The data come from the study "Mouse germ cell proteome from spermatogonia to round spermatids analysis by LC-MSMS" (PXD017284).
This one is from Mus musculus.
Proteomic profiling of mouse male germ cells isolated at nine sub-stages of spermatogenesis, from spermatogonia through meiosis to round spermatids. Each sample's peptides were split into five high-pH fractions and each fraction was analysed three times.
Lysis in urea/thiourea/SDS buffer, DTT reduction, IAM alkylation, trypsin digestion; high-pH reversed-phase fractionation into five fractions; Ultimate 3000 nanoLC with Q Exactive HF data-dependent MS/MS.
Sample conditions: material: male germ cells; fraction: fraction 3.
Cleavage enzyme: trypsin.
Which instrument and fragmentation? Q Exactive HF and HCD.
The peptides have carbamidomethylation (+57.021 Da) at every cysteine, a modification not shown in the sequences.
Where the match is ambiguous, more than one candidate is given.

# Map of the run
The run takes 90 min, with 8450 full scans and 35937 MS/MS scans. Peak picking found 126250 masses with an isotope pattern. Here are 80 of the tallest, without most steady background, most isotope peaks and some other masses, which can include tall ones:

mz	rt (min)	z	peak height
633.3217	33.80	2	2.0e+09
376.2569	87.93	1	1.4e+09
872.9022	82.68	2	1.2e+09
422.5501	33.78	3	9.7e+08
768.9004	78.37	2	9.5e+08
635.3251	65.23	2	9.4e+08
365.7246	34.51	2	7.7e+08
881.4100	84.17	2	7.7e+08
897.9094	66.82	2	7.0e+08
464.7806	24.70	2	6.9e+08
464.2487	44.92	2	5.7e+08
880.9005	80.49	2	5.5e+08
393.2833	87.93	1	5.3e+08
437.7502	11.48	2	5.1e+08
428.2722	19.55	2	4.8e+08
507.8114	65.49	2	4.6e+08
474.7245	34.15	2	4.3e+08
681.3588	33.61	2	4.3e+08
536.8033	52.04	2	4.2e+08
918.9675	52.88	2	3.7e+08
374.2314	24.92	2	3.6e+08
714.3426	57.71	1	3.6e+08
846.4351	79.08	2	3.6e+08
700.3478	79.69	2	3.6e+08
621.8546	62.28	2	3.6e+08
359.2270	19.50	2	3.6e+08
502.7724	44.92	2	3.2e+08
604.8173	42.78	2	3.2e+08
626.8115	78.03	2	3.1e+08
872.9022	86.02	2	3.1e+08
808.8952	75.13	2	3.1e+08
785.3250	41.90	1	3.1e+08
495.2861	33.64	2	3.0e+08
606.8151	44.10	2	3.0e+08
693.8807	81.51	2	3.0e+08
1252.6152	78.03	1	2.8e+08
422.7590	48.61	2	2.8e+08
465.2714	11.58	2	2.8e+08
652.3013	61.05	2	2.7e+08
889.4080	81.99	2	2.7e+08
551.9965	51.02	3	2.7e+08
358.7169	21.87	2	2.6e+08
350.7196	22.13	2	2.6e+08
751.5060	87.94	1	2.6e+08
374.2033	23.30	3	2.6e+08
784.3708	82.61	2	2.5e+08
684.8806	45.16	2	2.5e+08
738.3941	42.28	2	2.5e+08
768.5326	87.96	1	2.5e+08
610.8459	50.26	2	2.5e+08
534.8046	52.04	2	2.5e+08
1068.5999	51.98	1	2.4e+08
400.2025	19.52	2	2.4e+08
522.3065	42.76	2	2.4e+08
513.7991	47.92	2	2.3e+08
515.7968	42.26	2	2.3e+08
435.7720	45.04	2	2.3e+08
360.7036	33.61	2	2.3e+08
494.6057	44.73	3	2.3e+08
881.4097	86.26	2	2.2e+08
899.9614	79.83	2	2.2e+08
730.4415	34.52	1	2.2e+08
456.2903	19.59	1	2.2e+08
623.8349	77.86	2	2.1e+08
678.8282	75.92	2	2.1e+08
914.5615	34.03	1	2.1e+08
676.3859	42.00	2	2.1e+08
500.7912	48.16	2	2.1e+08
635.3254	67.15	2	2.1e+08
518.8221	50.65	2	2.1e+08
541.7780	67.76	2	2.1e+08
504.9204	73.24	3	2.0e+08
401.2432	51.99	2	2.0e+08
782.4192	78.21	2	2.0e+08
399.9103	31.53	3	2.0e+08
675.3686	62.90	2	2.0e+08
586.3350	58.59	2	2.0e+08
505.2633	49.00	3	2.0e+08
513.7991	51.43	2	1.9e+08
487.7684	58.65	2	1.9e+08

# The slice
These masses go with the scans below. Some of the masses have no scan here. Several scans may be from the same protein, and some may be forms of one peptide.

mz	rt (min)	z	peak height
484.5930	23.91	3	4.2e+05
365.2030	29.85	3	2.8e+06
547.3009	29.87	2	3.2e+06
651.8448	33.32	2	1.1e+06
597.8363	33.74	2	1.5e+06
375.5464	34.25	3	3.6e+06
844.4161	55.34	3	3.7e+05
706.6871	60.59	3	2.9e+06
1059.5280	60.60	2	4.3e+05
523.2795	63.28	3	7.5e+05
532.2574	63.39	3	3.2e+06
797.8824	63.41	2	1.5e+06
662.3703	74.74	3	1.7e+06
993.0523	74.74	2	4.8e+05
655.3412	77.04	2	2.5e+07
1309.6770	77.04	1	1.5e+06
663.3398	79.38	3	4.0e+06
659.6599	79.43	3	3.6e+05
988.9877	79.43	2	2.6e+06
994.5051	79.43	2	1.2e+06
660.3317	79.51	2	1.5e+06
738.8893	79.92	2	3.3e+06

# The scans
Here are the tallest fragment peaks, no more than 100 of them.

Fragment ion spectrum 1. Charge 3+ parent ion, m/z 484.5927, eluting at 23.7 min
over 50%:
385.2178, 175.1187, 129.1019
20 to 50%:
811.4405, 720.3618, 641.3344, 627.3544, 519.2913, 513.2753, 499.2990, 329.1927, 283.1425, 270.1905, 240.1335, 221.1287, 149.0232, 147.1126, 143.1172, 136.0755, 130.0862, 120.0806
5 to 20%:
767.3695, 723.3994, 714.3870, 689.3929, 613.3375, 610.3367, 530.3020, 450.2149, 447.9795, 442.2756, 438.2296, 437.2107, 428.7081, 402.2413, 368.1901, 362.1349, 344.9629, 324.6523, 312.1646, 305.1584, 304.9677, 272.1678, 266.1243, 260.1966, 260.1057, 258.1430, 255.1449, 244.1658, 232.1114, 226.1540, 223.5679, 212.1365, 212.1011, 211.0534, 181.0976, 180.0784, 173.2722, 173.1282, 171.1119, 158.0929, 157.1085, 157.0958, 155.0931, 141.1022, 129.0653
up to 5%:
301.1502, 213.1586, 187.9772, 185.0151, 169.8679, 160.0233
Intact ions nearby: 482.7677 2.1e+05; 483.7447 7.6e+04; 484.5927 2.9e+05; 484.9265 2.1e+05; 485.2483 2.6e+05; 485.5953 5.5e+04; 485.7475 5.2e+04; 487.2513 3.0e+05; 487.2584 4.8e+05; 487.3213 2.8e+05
Call: RLN(deam)QQPSQGLGPR
Chance of being right: 0.99
From: Guanine nucleotide-binding protein-like 1 (Gnl1, P36916)
Peak labels:
157.1085: y1-H2O
158.0929: y1-NH3
175.1187: y1
255.1449: y2-NH3
270.1905: b2
272.1678: y2
312.1646: y3-NH3
329.1927: y3
368.1901: b3-NH3
385.2178: b3
442.2756: y4
499.2990: y5
513.2753: b4
613.3375: a5
627.3544: y6
641.3344: b5
714.3870: y7
811.4405: y8

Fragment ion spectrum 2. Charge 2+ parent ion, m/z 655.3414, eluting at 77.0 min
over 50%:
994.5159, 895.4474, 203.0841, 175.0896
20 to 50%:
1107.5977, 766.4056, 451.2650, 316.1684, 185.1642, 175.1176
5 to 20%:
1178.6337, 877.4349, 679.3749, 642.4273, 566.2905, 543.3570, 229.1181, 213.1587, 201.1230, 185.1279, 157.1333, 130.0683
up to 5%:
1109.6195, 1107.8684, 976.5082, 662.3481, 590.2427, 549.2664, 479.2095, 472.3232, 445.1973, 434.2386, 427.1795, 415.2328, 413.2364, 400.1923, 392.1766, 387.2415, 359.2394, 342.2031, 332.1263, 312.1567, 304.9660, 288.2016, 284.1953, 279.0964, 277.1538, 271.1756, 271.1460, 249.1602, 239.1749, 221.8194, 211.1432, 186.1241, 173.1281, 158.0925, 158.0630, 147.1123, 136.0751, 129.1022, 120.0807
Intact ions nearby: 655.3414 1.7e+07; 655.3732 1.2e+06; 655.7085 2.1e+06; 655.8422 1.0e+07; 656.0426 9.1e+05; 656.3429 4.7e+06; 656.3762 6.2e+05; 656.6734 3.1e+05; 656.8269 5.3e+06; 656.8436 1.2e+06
Call: MALVESLDYLR
Chance of being right: 0.99
From: Midasin (Mdn1, A2ANY6)
Peak labels:
136.0751: Imm-Y
157.1333: internal AL-CO
158.0925: y1-NH3
173.1281: internal SL-CO
175.0896: a2
175.1176: y1
185.1279: internal AL
185.1642: internal LV-CO
201.1230: internal SL
203.0841: b2
213.1587: internal LV
229.1181: internal VE
249.1602: internal YL-CO
271.1756: y2-NH3
277.1538: internal YL
279.0964: internal DY
284.1953: internal ALV
288.2016: y2
316.1684: b3
342.2031: internal LVE
387.2415: a4
392.1766: internal LDY
413.2364: internal ALVE
415.2328: b4
434.2386: y3-NH3
451.2650: y3
479.2095: internal SLDY
549.2664: y4-NH3
566.2905: y4
662.3481: y5-NH3
679.3749: y5
766.4056: y6
877.4349: y7-H2O
895.4474: y7
976.5082: y8-H2O
994.5159: y8
1107.5977: y9
1178.6337: y10

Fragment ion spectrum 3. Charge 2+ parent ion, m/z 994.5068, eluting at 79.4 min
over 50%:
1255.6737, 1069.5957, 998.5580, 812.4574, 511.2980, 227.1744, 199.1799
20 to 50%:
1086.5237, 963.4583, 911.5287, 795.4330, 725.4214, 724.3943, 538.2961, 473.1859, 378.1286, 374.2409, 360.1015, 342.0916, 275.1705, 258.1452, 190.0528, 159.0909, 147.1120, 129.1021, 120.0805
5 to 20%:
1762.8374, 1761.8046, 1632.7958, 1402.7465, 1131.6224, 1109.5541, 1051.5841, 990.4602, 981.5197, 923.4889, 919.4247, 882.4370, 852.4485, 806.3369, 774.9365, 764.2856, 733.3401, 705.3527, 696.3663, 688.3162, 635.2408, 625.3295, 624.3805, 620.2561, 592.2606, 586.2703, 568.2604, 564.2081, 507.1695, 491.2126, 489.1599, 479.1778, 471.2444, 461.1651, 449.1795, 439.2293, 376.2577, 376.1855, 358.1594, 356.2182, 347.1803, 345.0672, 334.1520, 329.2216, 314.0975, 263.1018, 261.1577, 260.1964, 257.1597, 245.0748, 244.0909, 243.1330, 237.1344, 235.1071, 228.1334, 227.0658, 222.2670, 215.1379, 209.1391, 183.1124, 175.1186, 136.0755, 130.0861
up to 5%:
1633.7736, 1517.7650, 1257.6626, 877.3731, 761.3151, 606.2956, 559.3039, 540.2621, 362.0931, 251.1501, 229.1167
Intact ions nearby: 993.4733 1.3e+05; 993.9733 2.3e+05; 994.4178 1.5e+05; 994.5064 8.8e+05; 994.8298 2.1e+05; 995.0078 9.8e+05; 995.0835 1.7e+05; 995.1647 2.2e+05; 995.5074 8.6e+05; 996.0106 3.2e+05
Call: LLEDDFWASVSTLHVQK
Chance of being right: 0.99
From: Midasin (Mdn1, A2ANY6)
Peak labels:
120.0805: Imm-F
129.1021: y1-H2O
130.0861: y1-NH3
147.1120: y1
159.0909: Imm-W
199.1799: a2
209.1391: internal HV-CO
215.1379: internal TL
227.0658: internal ED-H2O
227.1744: b2
228.1334: internal VQ
235.1071: internal DF-CO
237.1344: internal HV
243.1330: internal LE
245.0748: internal ED
251.1501: internal LH
257.1597: y2-H2O
258.1452: y2-NH3
263.1018: internal DF
275.1705: y2
334.1520: internal FW
342.0916: internal EDD-H2O
356.2182: b3
358.1594: internal LED
360.1015: internal EDD
374.2409: y3
378.1286: internal DDF
439.2293: internal STLH
449.1795: internal DFW
471.2444: b4
473.1859: internal LEDD
507.1695: internal EDDF
511.2980: y4
564.2081: internal DDFW
568.2604: b5-H2O
586.2703: b5
624.3805: y5
725.4214: y6
733.3401: b6
795.4330: y7-NH3
812.4574: y7
911.5287: y8
919.4247: b7
990.4602: b8
998.5580: y9
1051.5841: y10-H2O
1069.5957: y10
1255.6737: y11
1402.7465: y12
1517.7650: y13
1632.7958: y14

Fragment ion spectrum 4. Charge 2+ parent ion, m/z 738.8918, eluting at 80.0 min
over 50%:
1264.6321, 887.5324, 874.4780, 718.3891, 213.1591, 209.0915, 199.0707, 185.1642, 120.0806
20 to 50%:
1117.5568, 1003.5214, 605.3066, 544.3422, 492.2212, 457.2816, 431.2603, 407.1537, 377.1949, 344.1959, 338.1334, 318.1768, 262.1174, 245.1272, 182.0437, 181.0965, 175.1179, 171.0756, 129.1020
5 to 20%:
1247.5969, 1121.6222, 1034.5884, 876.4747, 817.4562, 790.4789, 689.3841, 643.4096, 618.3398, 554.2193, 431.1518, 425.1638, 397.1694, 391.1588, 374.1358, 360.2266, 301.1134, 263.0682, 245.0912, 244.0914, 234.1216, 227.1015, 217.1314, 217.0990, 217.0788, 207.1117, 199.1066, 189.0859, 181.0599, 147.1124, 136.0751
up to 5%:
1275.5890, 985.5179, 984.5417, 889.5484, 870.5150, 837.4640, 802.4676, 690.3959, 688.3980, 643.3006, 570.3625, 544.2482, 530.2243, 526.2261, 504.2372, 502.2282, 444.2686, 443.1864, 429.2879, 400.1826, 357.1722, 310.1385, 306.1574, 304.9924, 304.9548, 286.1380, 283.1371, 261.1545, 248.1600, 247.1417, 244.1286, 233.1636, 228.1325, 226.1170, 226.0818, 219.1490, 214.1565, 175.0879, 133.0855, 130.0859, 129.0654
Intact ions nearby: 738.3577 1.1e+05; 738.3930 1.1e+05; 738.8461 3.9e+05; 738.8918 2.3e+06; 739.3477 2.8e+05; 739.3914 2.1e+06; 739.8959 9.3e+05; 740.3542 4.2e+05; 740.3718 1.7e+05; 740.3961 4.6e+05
Call: LVFNEGVLIDAMR
Chance of being right: 0.99
From: Midasin (Mdn1, A2ANY6)
Peak labels:
120.0806: Imm-F
175.1179: y1
185.1642: a2
213.1591: b2
219.1490: internal VF-CO
226.0818: internal NE-H2O
234.1216: internal FN-CO
244.0914: internal NE
247.1417: internal VF
262.1174: internal FN
286.1380: internal EGV
301.1134: internal NEG
306.1574: y2
360.2266: b3
377.1949: y3
391.1588: internal FNE
400.1826: internal NEGV
492.2212: y4
605.3066: y5
643.3006: b6-NH3
718.3891: y6
817.4562: y7
874.4780: y8
985.5179: y9-H2O
1003.5214: y9
1117.5568: y10
1247.5969: y11-NH3
1264.6321: y11

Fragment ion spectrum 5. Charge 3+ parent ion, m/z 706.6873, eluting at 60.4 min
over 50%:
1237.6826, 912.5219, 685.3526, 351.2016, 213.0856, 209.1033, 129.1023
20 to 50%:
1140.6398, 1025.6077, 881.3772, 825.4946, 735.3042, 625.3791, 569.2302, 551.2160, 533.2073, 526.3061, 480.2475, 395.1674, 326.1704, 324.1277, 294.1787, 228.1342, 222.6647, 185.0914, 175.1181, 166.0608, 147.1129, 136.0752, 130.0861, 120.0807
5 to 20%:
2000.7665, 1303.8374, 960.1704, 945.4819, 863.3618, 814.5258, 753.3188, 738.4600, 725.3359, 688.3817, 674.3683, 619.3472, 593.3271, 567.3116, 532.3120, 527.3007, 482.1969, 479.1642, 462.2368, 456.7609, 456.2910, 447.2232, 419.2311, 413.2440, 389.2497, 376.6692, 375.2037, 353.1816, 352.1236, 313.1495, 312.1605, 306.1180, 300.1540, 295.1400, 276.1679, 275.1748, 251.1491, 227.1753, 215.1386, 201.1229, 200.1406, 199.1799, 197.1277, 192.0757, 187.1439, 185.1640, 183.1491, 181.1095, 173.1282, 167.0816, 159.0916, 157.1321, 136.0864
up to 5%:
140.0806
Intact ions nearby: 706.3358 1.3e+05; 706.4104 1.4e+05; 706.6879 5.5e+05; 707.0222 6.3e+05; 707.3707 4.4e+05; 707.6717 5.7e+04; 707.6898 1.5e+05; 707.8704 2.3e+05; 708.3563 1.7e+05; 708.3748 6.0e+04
Call: AHDASSPSQPDLSSLVHLTR
Chance of being right: 0.99
From: Midasin (Mdn1, A2ANY6)
Peak labels:
167.0816: internal SP-H2O
173.1282: internal LS-CO
175.1181: y1
181.1095: a2
185.0914: internal SP
187.1439: internal LT-CO
197.1277: internal LT-H2O
201.1229: internal LS
209.1033: b2
213.0856: internal PD
215.1386: internal LT
251.1491: internal HL
276.1679: y2
295.1400: internal PSQ-H2O
306.1180: b3-H2O
313.1495: internal PSQ
324.1277: b3
326.1704: internal PDL
389.2497: y3
395.1674: b4
413.2440: y7²⁺
456.7609: y8²⁺
482.1969: b5
526.3061: y4
551.2160: b6-H2O
569.2302: b6
619.3472: y11²⁺
625.3791: y5
674.3683: y12-H2O²⁺
735.3042: b8-H2O
738.4600: y6
753.3188: b8
825.4946: y7
863.3618: b9-H2O
881.3772: b9
912.5219: y8
1025.6077: y9
1140.6398: y10
1237.6826: y11

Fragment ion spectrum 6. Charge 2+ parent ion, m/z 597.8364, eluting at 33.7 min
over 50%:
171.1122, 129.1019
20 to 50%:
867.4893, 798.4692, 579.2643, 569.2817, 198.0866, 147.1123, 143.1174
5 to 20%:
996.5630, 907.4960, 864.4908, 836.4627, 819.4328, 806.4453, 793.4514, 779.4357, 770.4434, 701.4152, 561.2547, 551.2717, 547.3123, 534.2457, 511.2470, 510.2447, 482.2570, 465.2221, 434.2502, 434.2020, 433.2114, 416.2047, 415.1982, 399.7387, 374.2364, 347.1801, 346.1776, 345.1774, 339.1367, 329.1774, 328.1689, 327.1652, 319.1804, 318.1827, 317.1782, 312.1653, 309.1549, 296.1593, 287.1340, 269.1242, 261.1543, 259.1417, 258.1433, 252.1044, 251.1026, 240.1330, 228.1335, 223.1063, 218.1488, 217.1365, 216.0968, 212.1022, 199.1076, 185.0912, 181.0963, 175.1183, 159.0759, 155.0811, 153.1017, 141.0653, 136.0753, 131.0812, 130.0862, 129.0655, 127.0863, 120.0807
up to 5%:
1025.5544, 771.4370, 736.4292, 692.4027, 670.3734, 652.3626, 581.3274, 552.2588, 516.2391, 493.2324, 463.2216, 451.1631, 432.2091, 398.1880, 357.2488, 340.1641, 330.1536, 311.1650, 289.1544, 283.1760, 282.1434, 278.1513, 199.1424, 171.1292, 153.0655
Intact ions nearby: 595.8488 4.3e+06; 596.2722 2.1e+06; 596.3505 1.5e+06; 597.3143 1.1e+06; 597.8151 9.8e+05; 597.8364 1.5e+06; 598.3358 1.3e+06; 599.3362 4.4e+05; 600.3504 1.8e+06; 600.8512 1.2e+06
Call: TPPTPPSSIVAK
Chance of being right: 0.99
From: PHD finger protein 12 (Phf12, Q5SPL2)
Peak labels:
129.1019: y1-H2O
130.0862: y1-NH3
147.1123: y1
171.1122: a2
181.0963: b2-H2O
199.1076: b2
218.1488: y2
278.1513: b3-H2O
282.1434: internal PPS
296.1593: b3
399.7387: y8²⁺
482.2570: internal PPSSI
547.3123: y11²⁺
581.3274: internal PPSSIV
701.4152: y7
798.4692: y8
996.5630: y10

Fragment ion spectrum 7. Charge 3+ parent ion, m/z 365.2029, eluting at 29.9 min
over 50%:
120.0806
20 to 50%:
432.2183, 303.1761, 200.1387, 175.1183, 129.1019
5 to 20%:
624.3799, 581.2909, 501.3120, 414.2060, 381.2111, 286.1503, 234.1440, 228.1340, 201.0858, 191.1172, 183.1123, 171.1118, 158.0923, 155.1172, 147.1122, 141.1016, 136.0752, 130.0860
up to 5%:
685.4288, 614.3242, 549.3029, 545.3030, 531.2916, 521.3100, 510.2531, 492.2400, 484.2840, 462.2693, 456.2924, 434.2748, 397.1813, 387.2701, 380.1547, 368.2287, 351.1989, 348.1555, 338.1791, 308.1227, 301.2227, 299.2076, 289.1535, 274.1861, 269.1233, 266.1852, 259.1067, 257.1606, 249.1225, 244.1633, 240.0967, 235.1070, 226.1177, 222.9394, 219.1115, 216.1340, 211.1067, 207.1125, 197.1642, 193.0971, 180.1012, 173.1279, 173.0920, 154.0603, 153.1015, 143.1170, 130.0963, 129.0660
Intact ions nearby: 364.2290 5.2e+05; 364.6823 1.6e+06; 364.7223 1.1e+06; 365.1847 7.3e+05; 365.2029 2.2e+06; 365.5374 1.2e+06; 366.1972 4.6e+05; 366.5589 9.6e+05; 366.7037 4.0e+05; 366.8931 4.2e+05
Call: KLGYSLEQR
Chance of being right: 0.99
From: Histone PARylation factor 1 (Hpf1, Q8CFE2)
Peak labels:
136.0752: Imm-Y
141.1016: b3-H2O²⁺
158.0923: y1-NH3
175.1183: y1
286.1503: y2-NH3
299.2076: b3
303.1761: y2
308.1227: internal GYS
414.2060: y3-H2O
432.2183: y3
434.2748: a4
462.2693: b4
521.3100: a5
531.2916: b5-H2O
545.3030: y4
549.3029: b5
614.3242: y5-H2O

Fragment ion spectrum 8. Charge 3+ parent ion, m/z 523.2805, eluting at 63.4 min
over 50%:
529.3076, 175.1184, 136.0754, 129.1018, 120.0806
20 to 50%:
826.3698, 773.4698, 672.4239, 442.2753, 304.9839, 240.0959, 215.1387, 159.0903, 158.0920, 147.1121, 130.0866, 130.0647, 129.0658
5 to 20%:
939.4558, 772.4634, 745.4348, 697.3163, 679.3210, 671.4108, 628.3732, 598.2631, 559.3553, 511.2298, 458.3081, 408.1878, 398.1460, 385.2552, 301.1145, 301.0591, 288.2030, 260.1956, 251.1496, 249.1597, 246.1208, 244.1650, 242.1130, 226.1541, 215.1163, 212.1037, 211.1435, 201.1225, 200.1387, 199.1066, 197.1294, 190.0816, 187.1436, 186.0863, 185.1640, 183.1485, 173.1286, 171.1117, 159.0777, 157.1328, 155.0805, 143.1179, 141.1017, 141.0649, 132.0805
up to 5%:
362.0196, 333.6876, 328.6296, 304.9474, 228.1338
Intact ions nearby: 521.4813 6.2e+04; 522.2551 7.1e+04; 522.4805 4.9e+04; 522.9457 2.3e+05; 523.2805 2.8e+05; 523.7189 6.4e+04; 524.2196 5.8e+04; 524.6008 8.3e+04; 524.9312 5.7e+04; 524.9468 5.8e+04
Call: MEHLSVELVSGPLR at M+1
Chance of being right: 0.99
From: Midasin (Mdn1, A2ANY6)
Peak labels:
158.0920: y1-NH3
175.1184: y1
242.1130: internal SGP
288.2030: y2
385.2552: y3
398.1460: b3
442.2753: y4
511.2298: b4
529.3076: y5
598.2631: b5
628.3732: y6
679.3210: b6-H2O
826.3698: b7
939.4558: b8

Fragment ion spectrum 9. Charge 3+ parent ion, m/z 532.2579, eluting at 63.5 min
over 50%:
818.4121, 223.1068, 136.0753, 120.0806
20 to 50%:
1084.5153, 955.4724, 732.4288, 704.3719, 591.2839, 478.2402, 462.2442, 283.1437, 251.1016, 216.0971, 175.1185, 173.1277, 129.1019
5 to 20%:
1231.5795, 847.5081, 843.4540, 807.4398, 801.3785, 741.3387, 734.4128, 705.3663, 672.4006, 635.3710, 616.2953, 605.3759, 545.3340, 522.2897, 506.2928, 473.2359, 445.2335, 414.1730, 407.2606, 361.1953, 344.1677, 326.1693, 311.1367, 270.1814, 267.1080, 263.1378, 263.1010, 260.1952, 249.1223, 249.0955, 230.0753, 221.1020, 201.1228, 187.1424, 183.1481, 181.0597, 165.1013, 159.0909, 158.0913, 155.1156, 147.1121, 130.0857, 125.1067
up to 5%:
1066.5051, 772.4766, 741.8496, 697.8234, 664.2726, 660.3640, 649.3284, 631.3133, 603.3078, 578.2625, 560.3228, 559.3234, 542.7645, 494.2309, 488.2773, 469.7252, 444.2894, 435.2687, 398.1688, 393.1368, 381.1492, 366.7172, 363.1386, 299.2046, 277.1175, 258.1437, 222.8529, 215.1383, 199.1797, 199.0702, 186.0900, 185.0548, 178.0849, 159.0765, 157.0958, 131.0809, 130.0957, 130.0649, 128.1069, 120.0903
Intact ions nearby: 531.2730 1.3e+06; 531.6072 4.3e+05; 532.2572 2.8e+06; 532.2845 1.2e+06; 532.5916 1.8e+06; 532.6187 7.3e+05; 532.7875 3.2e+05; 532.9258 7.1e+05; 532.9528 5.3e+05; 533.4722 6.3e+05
Call: LSYFEHNLETWR
Chance of being right: 0.99
From: Guanine nucleotide-binding protein-like 1 (Gnl1, P36916)
Peak labels:
120.0806: Imm-F
136.0753: Imm-Y
158.0913: y1-NH3
159.0909: Imm-W
173.1277: a2
175.1185: y1
201.1228: b2
223.1068: internal SY-CO
249.0955: internal EH-H2O
249.1223: internal FE-CO
251.1016: internal SY
267.1080: internal EH
277.1175: internal FE
283.1437: internal YF-CO
311.1367: internal YF
344.1677: y2-NH3
361.1953: y2
363.1386: internal EHN-H2O
381.1492: internal EHN
398.1688: internal SYF
414.1730: internal FEH
462.2442: y3
469.7252: y7-NH3²⁺
478.2402: y7²⁺
494.2309: b8-NH3²⁺
542.7645: y8²⁺
591.2839: y4
616.2953: y9²⁺
697.8234: y10²⁺
704.3719: y5
741.3387: y11²⁺
801.3785: y6-NH3
818.4121: y6
955.4724: y7
1066.5051: y8-H2O
1084.5153: y8
1231.5795: y9

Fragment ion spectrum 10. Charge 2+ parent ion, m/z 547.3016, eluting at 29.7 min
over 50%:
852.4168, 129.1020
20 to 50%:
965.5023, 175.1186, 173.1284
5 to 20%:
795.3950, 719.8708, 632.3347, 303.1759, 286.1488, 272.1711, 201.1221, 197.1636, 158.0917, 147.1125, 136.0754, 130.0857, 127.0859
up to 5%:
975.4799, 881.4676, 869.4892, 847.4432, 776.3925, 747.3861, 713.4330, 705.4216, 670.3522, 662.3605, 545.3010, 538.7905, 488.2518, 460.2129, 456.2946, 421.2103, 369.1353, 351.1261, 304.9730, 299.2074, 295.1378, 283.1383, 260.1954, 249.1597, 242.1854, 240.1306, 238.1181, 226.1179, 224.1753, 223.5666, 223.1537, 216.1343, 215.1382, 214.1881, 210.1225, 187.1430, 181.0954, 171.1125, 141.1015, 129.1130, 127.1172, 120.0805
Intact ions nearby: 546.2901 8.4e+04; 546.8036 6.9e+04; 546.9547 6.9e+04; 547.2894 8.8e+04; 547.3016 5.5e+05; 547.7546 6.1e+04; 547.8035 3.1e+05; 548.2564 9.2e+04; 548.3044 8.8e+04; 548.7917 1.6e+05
The same neutral mass as scan 7, in a different charge state and at about the same time. The peaks in common include scan 7's b3, y1, y2 and y4.
Call: KLGYSLEQR
Chance of being right: 0.99
From: Histone PARylation factor 1 (Hpf1, Q8CFE2)
Peak labels:
129.1130: Imm-R
136.0754: Imm-Y
158.0917: y1-NH3
171.1125: internal LG
173.1284: internal SL-CO
175.1186: y1
201.1221: internal SL
214.1881: a2
224.1753: b2-H2O
242.1854: b2
286.1488: y2-NH3
299.2074: b3
303.1759: y2
538.7905: parent-NH3²⁺
545.3010: y4
632.3347: y5
795.3950: y6
852.4168: y7
965.5023: y8

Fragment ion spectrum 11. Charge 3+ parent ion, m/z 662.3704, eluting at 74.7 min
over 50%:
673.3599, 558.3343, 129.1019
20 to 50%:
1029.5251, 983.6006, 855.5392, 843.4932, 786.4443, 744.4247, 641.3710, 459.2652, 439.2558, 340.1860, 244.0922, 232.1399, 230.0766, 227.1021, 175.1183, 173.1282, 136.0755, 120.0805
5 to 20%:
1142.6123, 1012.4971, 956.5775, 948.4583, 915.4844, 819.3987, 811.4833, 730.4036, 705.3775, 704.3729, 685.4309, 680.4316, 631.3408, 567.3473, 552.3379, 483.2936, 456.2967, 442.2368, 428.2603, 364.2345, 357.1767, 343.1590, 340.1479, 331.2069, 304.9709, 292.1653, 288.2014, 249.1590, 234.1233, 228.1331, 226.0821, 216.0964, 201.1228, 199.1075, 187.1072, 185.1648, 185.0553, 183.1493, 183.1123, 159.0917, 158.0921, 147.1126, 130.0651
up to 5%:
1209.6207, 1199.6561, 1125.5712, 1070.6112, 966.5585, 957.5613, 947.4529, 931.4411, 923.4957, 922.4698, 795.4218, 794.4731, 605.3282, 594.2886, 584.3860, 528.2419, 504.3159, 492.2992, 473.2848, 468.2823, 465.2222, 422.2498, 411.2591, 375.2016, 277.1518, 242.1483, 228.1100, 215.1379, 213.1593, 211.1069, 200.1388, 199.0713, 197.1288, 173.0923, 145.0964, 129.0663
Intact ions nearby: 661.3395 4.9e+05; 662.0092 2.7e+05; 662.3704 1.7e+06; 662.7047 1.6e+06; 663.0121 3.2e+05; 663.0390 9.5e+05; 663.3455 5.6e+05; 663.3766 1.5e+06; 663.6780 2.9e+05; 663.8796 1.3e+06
Call: LYKPEIVINELDVQVGR
Chance of being right: 0.99
From: Midasin (Mdn1, A2ANY6)
Peak labels:
136.0755: Imm-Y
158.0921: y1-NH3
175.1183: y1
185.1648: internal IV-CO
199.1075: internal PE-CO
200.1388: internal IN-CO
213.1593: internal IV
216.0964: internal NE-CO
226.0821: internal NE-H2O
227.1021: internal PE
228.1331: internal IN
232.1399: y2
244.0922: internal NE
249.1590: a2
277.1518: b2
292.1653: internal YK
331.2069: y3
340.1860: internal PEI
343.1590: internal DVQ
357.1767: internal INE
422.2498: b7²⁺
439.2558: internal PEIV
442.2368: y4-NH3
459.2652: y4
468.2823: internal KPEI
552.3379: internal PEIVI
558.3343: y5
631.3408: b5
673.3599: y6
705.3775: b12-H2O²⁺
744.4247: b6
786.4443: y7
843.4932: b7
915.4844: y8
956.5775: b8
1012.4971: y9-NH3
1029.5251: y9
1070.6112: b9
1142.6123: y10
1199.6561: b10

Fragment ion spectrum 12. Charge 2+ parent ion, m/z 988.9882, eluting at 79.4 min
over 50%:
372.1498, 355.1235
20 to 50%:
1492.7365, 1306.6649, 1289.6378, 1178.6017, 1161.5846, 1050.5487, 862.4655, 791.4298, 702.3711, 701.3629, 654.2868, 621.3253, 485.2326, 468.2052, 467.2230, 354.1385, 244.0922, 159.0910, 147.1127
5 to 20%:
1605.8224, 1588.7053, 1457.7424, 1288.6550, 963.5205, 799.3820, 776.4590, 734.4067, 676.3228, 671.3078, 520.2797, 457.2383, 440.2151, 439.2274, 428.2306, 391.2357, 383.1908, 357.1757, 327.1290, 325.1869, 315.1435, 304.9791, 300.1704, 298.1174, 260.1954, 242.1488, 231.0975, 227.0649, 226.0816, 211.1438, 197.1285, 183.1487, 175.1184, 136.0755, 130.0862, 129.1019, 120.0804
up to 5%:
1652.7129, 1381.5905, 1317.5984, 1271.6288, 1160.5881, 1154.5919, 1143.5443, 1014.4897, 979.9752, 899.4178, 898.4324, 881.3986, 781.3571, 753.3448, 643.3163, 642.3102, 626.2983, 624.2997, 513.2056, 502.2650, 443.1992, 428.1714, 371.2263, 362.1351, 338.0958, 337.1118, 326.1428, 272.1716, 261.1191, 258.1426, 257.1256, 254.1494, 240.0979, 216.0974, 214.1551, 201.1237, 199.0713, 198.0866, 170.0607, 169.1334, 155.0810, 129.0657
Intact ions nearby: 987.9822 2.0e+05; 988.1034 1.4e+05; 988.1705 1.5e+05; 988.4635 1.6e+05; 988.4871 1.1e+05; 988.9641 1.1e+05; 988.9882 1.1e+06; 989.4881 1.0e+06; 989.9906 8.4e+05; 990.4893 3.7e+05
Call: QDQLWQQSTAGLTEMLK
Chance of being right: 0.99
From: Midasin (Mdn1, A2ANY6)
Peak labels:
129.0657: internal AG
129.1019: y1-H2O
130.0862: y1-NH3
147.1127: y1
159.0910: Imm-W
214.1551: internal QL-CO
216.0974: a2
226.0816: b2-H2O
227.0649: b2-NH3
231.0975: internal TE
242.1488: internal QL
244.0922: b2
257.1256: internal QQ
260.1954: y2
300.1704: internal LW
315.1435: internal WQ
354.1385: b3-H2O
355.1235: b3-NH3
357.1757: internal DQL
362.1351: internal TEM
372.1498: b3
391.2357: y3
428.2306: internal QLW
443.1992: internal WQQ
457.2383: a4
467.2230: b4-H2O
468.2052: b4-NH3
485.2326: b4
502.2650: y4-H2O
520.2797: y4
621.3253: y5
643.3163: a5
654.2868: b5-NH3
671.3078: b5
734.4067: y6
781.3571: b6-H2O
791.4298: y7
862.4655: y8
963.5205: y9
979.9752: parent-H2O²⁺
1050.5487: y10
1160.5881: y11-H2O
1161.5846: y11-NH3
1178.6017: y11
1288.6550: y12-H2O
1289.6378: y12-NH3
1306.6649: y12
1492.7365: y13
1605.8224: y14

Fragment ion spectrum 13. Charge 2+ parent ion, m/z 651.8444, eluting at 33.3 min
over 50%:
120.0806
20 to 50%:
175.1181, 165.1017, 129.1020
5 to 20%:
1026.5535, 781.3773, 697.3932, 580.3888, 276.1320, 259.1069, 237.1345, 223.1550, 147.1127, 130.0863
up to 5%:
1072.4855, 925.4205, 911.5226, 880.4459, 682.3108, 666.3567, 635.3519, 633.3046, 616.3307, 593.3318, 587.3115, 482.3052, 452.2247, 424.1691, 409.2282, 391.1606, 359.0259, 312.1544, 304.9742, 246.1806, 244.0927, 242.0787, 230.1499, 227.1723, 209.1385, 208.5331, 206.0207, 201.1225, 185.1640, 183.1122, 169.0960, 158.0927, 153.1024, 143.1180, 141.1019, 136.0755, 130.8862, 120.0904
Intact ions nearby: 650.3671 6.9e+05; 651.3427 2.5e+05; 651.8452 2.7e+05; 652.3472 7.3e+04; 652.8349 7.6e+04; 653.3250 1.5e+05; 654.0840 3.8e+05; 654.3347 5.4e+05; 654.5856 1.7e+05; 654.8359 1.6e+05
Call: FQDTISQHVVK at M+1
Chance of being right: 0.99
From: PHD finger protein 12 (Phf12, Q5SPL2)
Peak labels:
120.0806: Imm-F
129.1020: y1-H2O
130.0863: y1-NH3
147.1127: y1
183.1122: internal IS-H2O
201.1225: internal IS
209.1385: internal HV-CO
237.1345: internal HV
244.0927: internal QD
246.1806: y2
259.1069: b2-NH3
276.1320: b2
391.1606: b3
452.2247: internal SQHV
482.3052: y4
593.3318: y5-NH3
697.3932: y6
911.5226: y8
1026.5535: y9

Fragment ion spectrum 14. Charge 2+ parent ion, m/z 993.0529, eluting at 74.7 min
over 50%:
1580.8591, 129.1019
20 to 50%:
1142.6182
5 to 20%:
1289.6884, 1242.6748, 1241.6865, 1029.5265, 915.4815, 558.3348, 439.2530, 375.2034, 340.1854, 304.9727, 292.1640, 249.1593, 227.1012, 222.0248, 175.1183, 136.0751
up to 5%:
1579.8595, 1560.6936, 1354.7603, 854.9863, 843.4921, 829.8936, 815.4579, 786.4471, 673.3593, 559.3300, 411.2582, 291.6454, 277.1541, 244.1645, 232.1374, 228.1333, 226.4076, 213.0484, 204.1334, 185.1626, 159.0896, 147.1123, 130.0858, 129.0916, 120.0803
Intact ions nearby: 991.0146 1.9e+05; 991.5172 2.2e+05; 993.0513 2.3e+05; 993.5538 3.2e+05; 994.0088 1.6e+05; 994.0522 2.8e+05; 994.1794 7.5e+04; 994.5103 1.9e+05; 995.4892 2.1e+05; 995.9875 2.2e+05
The same neutral mass as scan 11, at another charge and at about the same time. Shared peaks include scan 11's y1, y2, y5, y6, y7, y8, y9 and y10.
Call: LYKPEIVINELDVQVGR
Chance of being right: 0.99
From: Midasin (Mdn1, A2ANY6)
Peak labels:
136.0751: Imm-Y
175.1183: y1
227.1012: internal PE
228.1333: internal IN
232.1374: y2
249.1593: a2
277.1541: b2
292.1640: internal YK
340.1854: internal PEI
439.2530: internal PEIV
558.3348: y5
673.3593: y6
786.4471: y7
843.4921: b7
854.9863: y15²⁺
915.4815: y8
1029.5265: y9
1142.6182: y10
1241.6865: y11
1354.7603: y12
1580.8591: y14

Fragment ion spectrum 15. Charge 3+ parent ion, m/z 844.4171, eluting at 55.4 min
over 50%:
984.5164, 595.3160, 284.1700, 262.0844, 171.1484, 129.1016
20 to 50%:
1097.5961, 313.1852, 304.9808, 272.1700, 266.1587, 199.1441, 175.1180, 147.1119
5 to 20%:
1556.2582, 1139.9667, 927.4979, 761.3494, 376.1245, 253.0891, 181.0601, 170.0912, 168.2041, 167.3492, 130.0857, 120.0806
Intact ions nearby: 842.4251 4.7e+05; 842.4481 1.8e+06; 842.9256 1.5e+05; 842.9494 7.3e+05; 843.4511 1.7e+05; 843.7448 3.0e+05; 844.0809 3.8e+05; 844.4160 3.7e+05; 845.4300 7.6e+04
Call: VVNM(ox)NQQSDTADLLGGFKPVDHK at M+2
Chance of being right: 0.90
From: Midasin (Mdn1, A2ANY6)
Peak labels:
120.0806: Imm-F
129.1016: y1-H2O
130.0857: y1-NH3
147.1119: y1
171.1484: a2
199.1441: b2
253.0891: internal DH
262.0844: internal NM(ox)
266.1587: y2-H2O
284.1700: y2
313.1852: b3
376.1245: internal NM(ox)N
595.3160: y5
927.4979: y8
984.5164: y9
1097.5961: y10

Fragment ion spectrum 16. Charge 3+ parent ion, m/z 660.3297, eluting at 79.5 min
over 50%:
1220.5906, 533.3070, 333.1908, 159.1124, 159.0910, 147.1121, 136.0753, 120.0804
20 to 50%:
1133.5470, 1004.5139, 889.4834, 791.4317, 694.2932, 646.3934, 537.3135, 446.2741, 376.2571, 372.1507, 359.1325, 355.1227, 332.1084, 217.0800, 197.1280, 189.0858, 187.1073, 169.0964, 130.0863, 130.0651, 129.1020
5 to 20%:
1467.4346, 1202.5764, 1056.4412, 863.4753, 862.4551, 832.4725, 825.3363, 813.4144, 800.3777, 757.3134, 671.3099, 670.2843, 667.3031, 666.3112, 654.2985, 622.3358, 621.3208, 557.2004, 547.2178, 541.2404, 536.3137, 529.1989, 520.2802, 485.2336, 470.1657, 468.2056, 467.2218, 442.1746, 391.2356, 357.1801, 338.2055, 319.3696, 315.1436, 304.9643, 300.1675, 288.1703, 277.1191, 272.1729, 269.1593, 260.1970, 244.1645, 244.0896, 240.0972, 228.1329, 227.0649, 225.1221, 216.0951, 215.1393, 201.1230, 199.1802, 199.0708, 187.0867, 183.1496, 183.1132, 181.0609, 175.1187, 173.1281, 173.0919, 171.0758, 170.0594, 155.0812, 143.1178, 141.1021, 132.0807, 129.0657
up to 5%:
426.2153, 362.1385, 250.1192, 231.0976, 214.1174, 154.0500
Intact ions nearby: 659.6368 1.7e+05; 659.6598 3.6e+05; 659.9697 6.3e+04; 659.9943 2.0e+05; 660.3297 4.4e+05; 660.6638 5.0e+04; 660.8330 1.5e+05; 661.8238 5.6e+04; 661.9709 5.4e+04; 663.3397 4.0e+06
Call: QDQLWQQSTAGLTEMLK at M+2
Chance of being right: 0.99
From: Midasin (Mdn1, A2ANY6)
Peak labels:
129.1020: y1-H2O
130.0863: y1-NH3
147.1121: y1
159.0910: Imm-W
216.0951: a2
227.0649: b2-NH3
244.0896: b2
260.1970: y2
355.1227: b3-NH3
362.1385: internal TEM
372.1507: b3
391.2356: y3
467.2218: b4-H2O
468.2056: b4-NH3
485.2336: b4
520.2802: y4
621.3208: y5
671.3099: b5
791.4317: y7
862.4551: y8

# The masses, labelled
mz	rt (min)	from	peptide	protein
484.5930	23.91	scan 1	RLN(deam)QQPSQGLGPR	Gnl1
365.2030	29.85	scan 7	KLGYSLEQR	Hpf1
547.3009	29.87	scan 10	KLGYSLEQR	Hpf1
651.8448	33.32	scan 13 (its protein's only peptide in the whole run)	FQDTISQHVVK at M+1	Phf12 (rests on one peptide)
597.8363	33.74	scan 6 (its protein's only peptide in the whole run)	TPPTPPSSIVAK	Phf12 (rests on one peptide)
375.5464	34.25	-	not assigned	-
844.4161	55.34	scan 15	VVNM(ox)NQQSDTADLLGGFKPVDHK at M+2	Mdn1
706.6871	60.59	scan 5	AHDASSPSQPDLSSLVHLTR	Mdn1
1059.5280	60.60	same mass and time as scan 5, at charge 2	AHDASSPSQPDLSSLVHLTR	Mdn1
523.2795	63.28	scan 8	MEHLSVELVSGPLR at M+1	Mdn1
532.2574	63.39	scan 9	LSYFEHNLETWR	Gnl1
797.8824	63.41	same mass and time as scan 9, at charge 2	LSYFEHNLETWR	Gnl1
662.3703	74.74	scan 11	LYKPEIVINELDVQVGR	Mdn1
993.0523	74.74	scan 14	LYKPEIVINELDVQVGR	Mdn1
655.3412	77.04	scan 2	MALVESLDYLR	Mdn1
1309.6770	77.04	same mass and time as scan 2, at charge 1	MALVESLDYLR	Mdn1
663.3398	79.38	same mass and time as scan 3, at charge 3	LLEDDFWASVSTLHVQK	Mdn1
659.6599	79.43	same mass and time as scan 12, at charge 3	QDQLWQQSTAGLTEMLK	Mdn1
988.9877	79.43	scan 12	QDQLWQQSTAGLTEMLK	Mdn1
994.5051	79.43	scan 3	LLEDDFWASVSTLHVQK	Mdn1
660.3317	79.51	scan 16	QDQLWQQSTAGLTEMLK at M+2	Mdn1
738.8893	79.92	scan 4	LVFNEGVLIDAMR	Mdn1

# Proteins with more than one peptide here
- Scans 1 and 9: 2 peptides of Guanine nucleotide-binding protein-like 1 (Gnl1, P36916). These scans cover residues 62-74 and 168-179 of its 607 residues.
- Scans 2, 3, 4, 5, 8, 11, 12, 14, 15 and 16: 8 peptides of Midasin (Mdn1, A2ANY6). These scans cover residues 1-14, 611-627, 697-719, 1127-1139, 2901-2920, 4366-4382, 4447-4457 and 4553-4569 of its 5589 residues.
- Scans 6 and 13: 2 peptides of PHD finger protein 12 (Phf12, Q5SPL2). These scans cover residues 341-351 and 876-887 of its 1003 residues.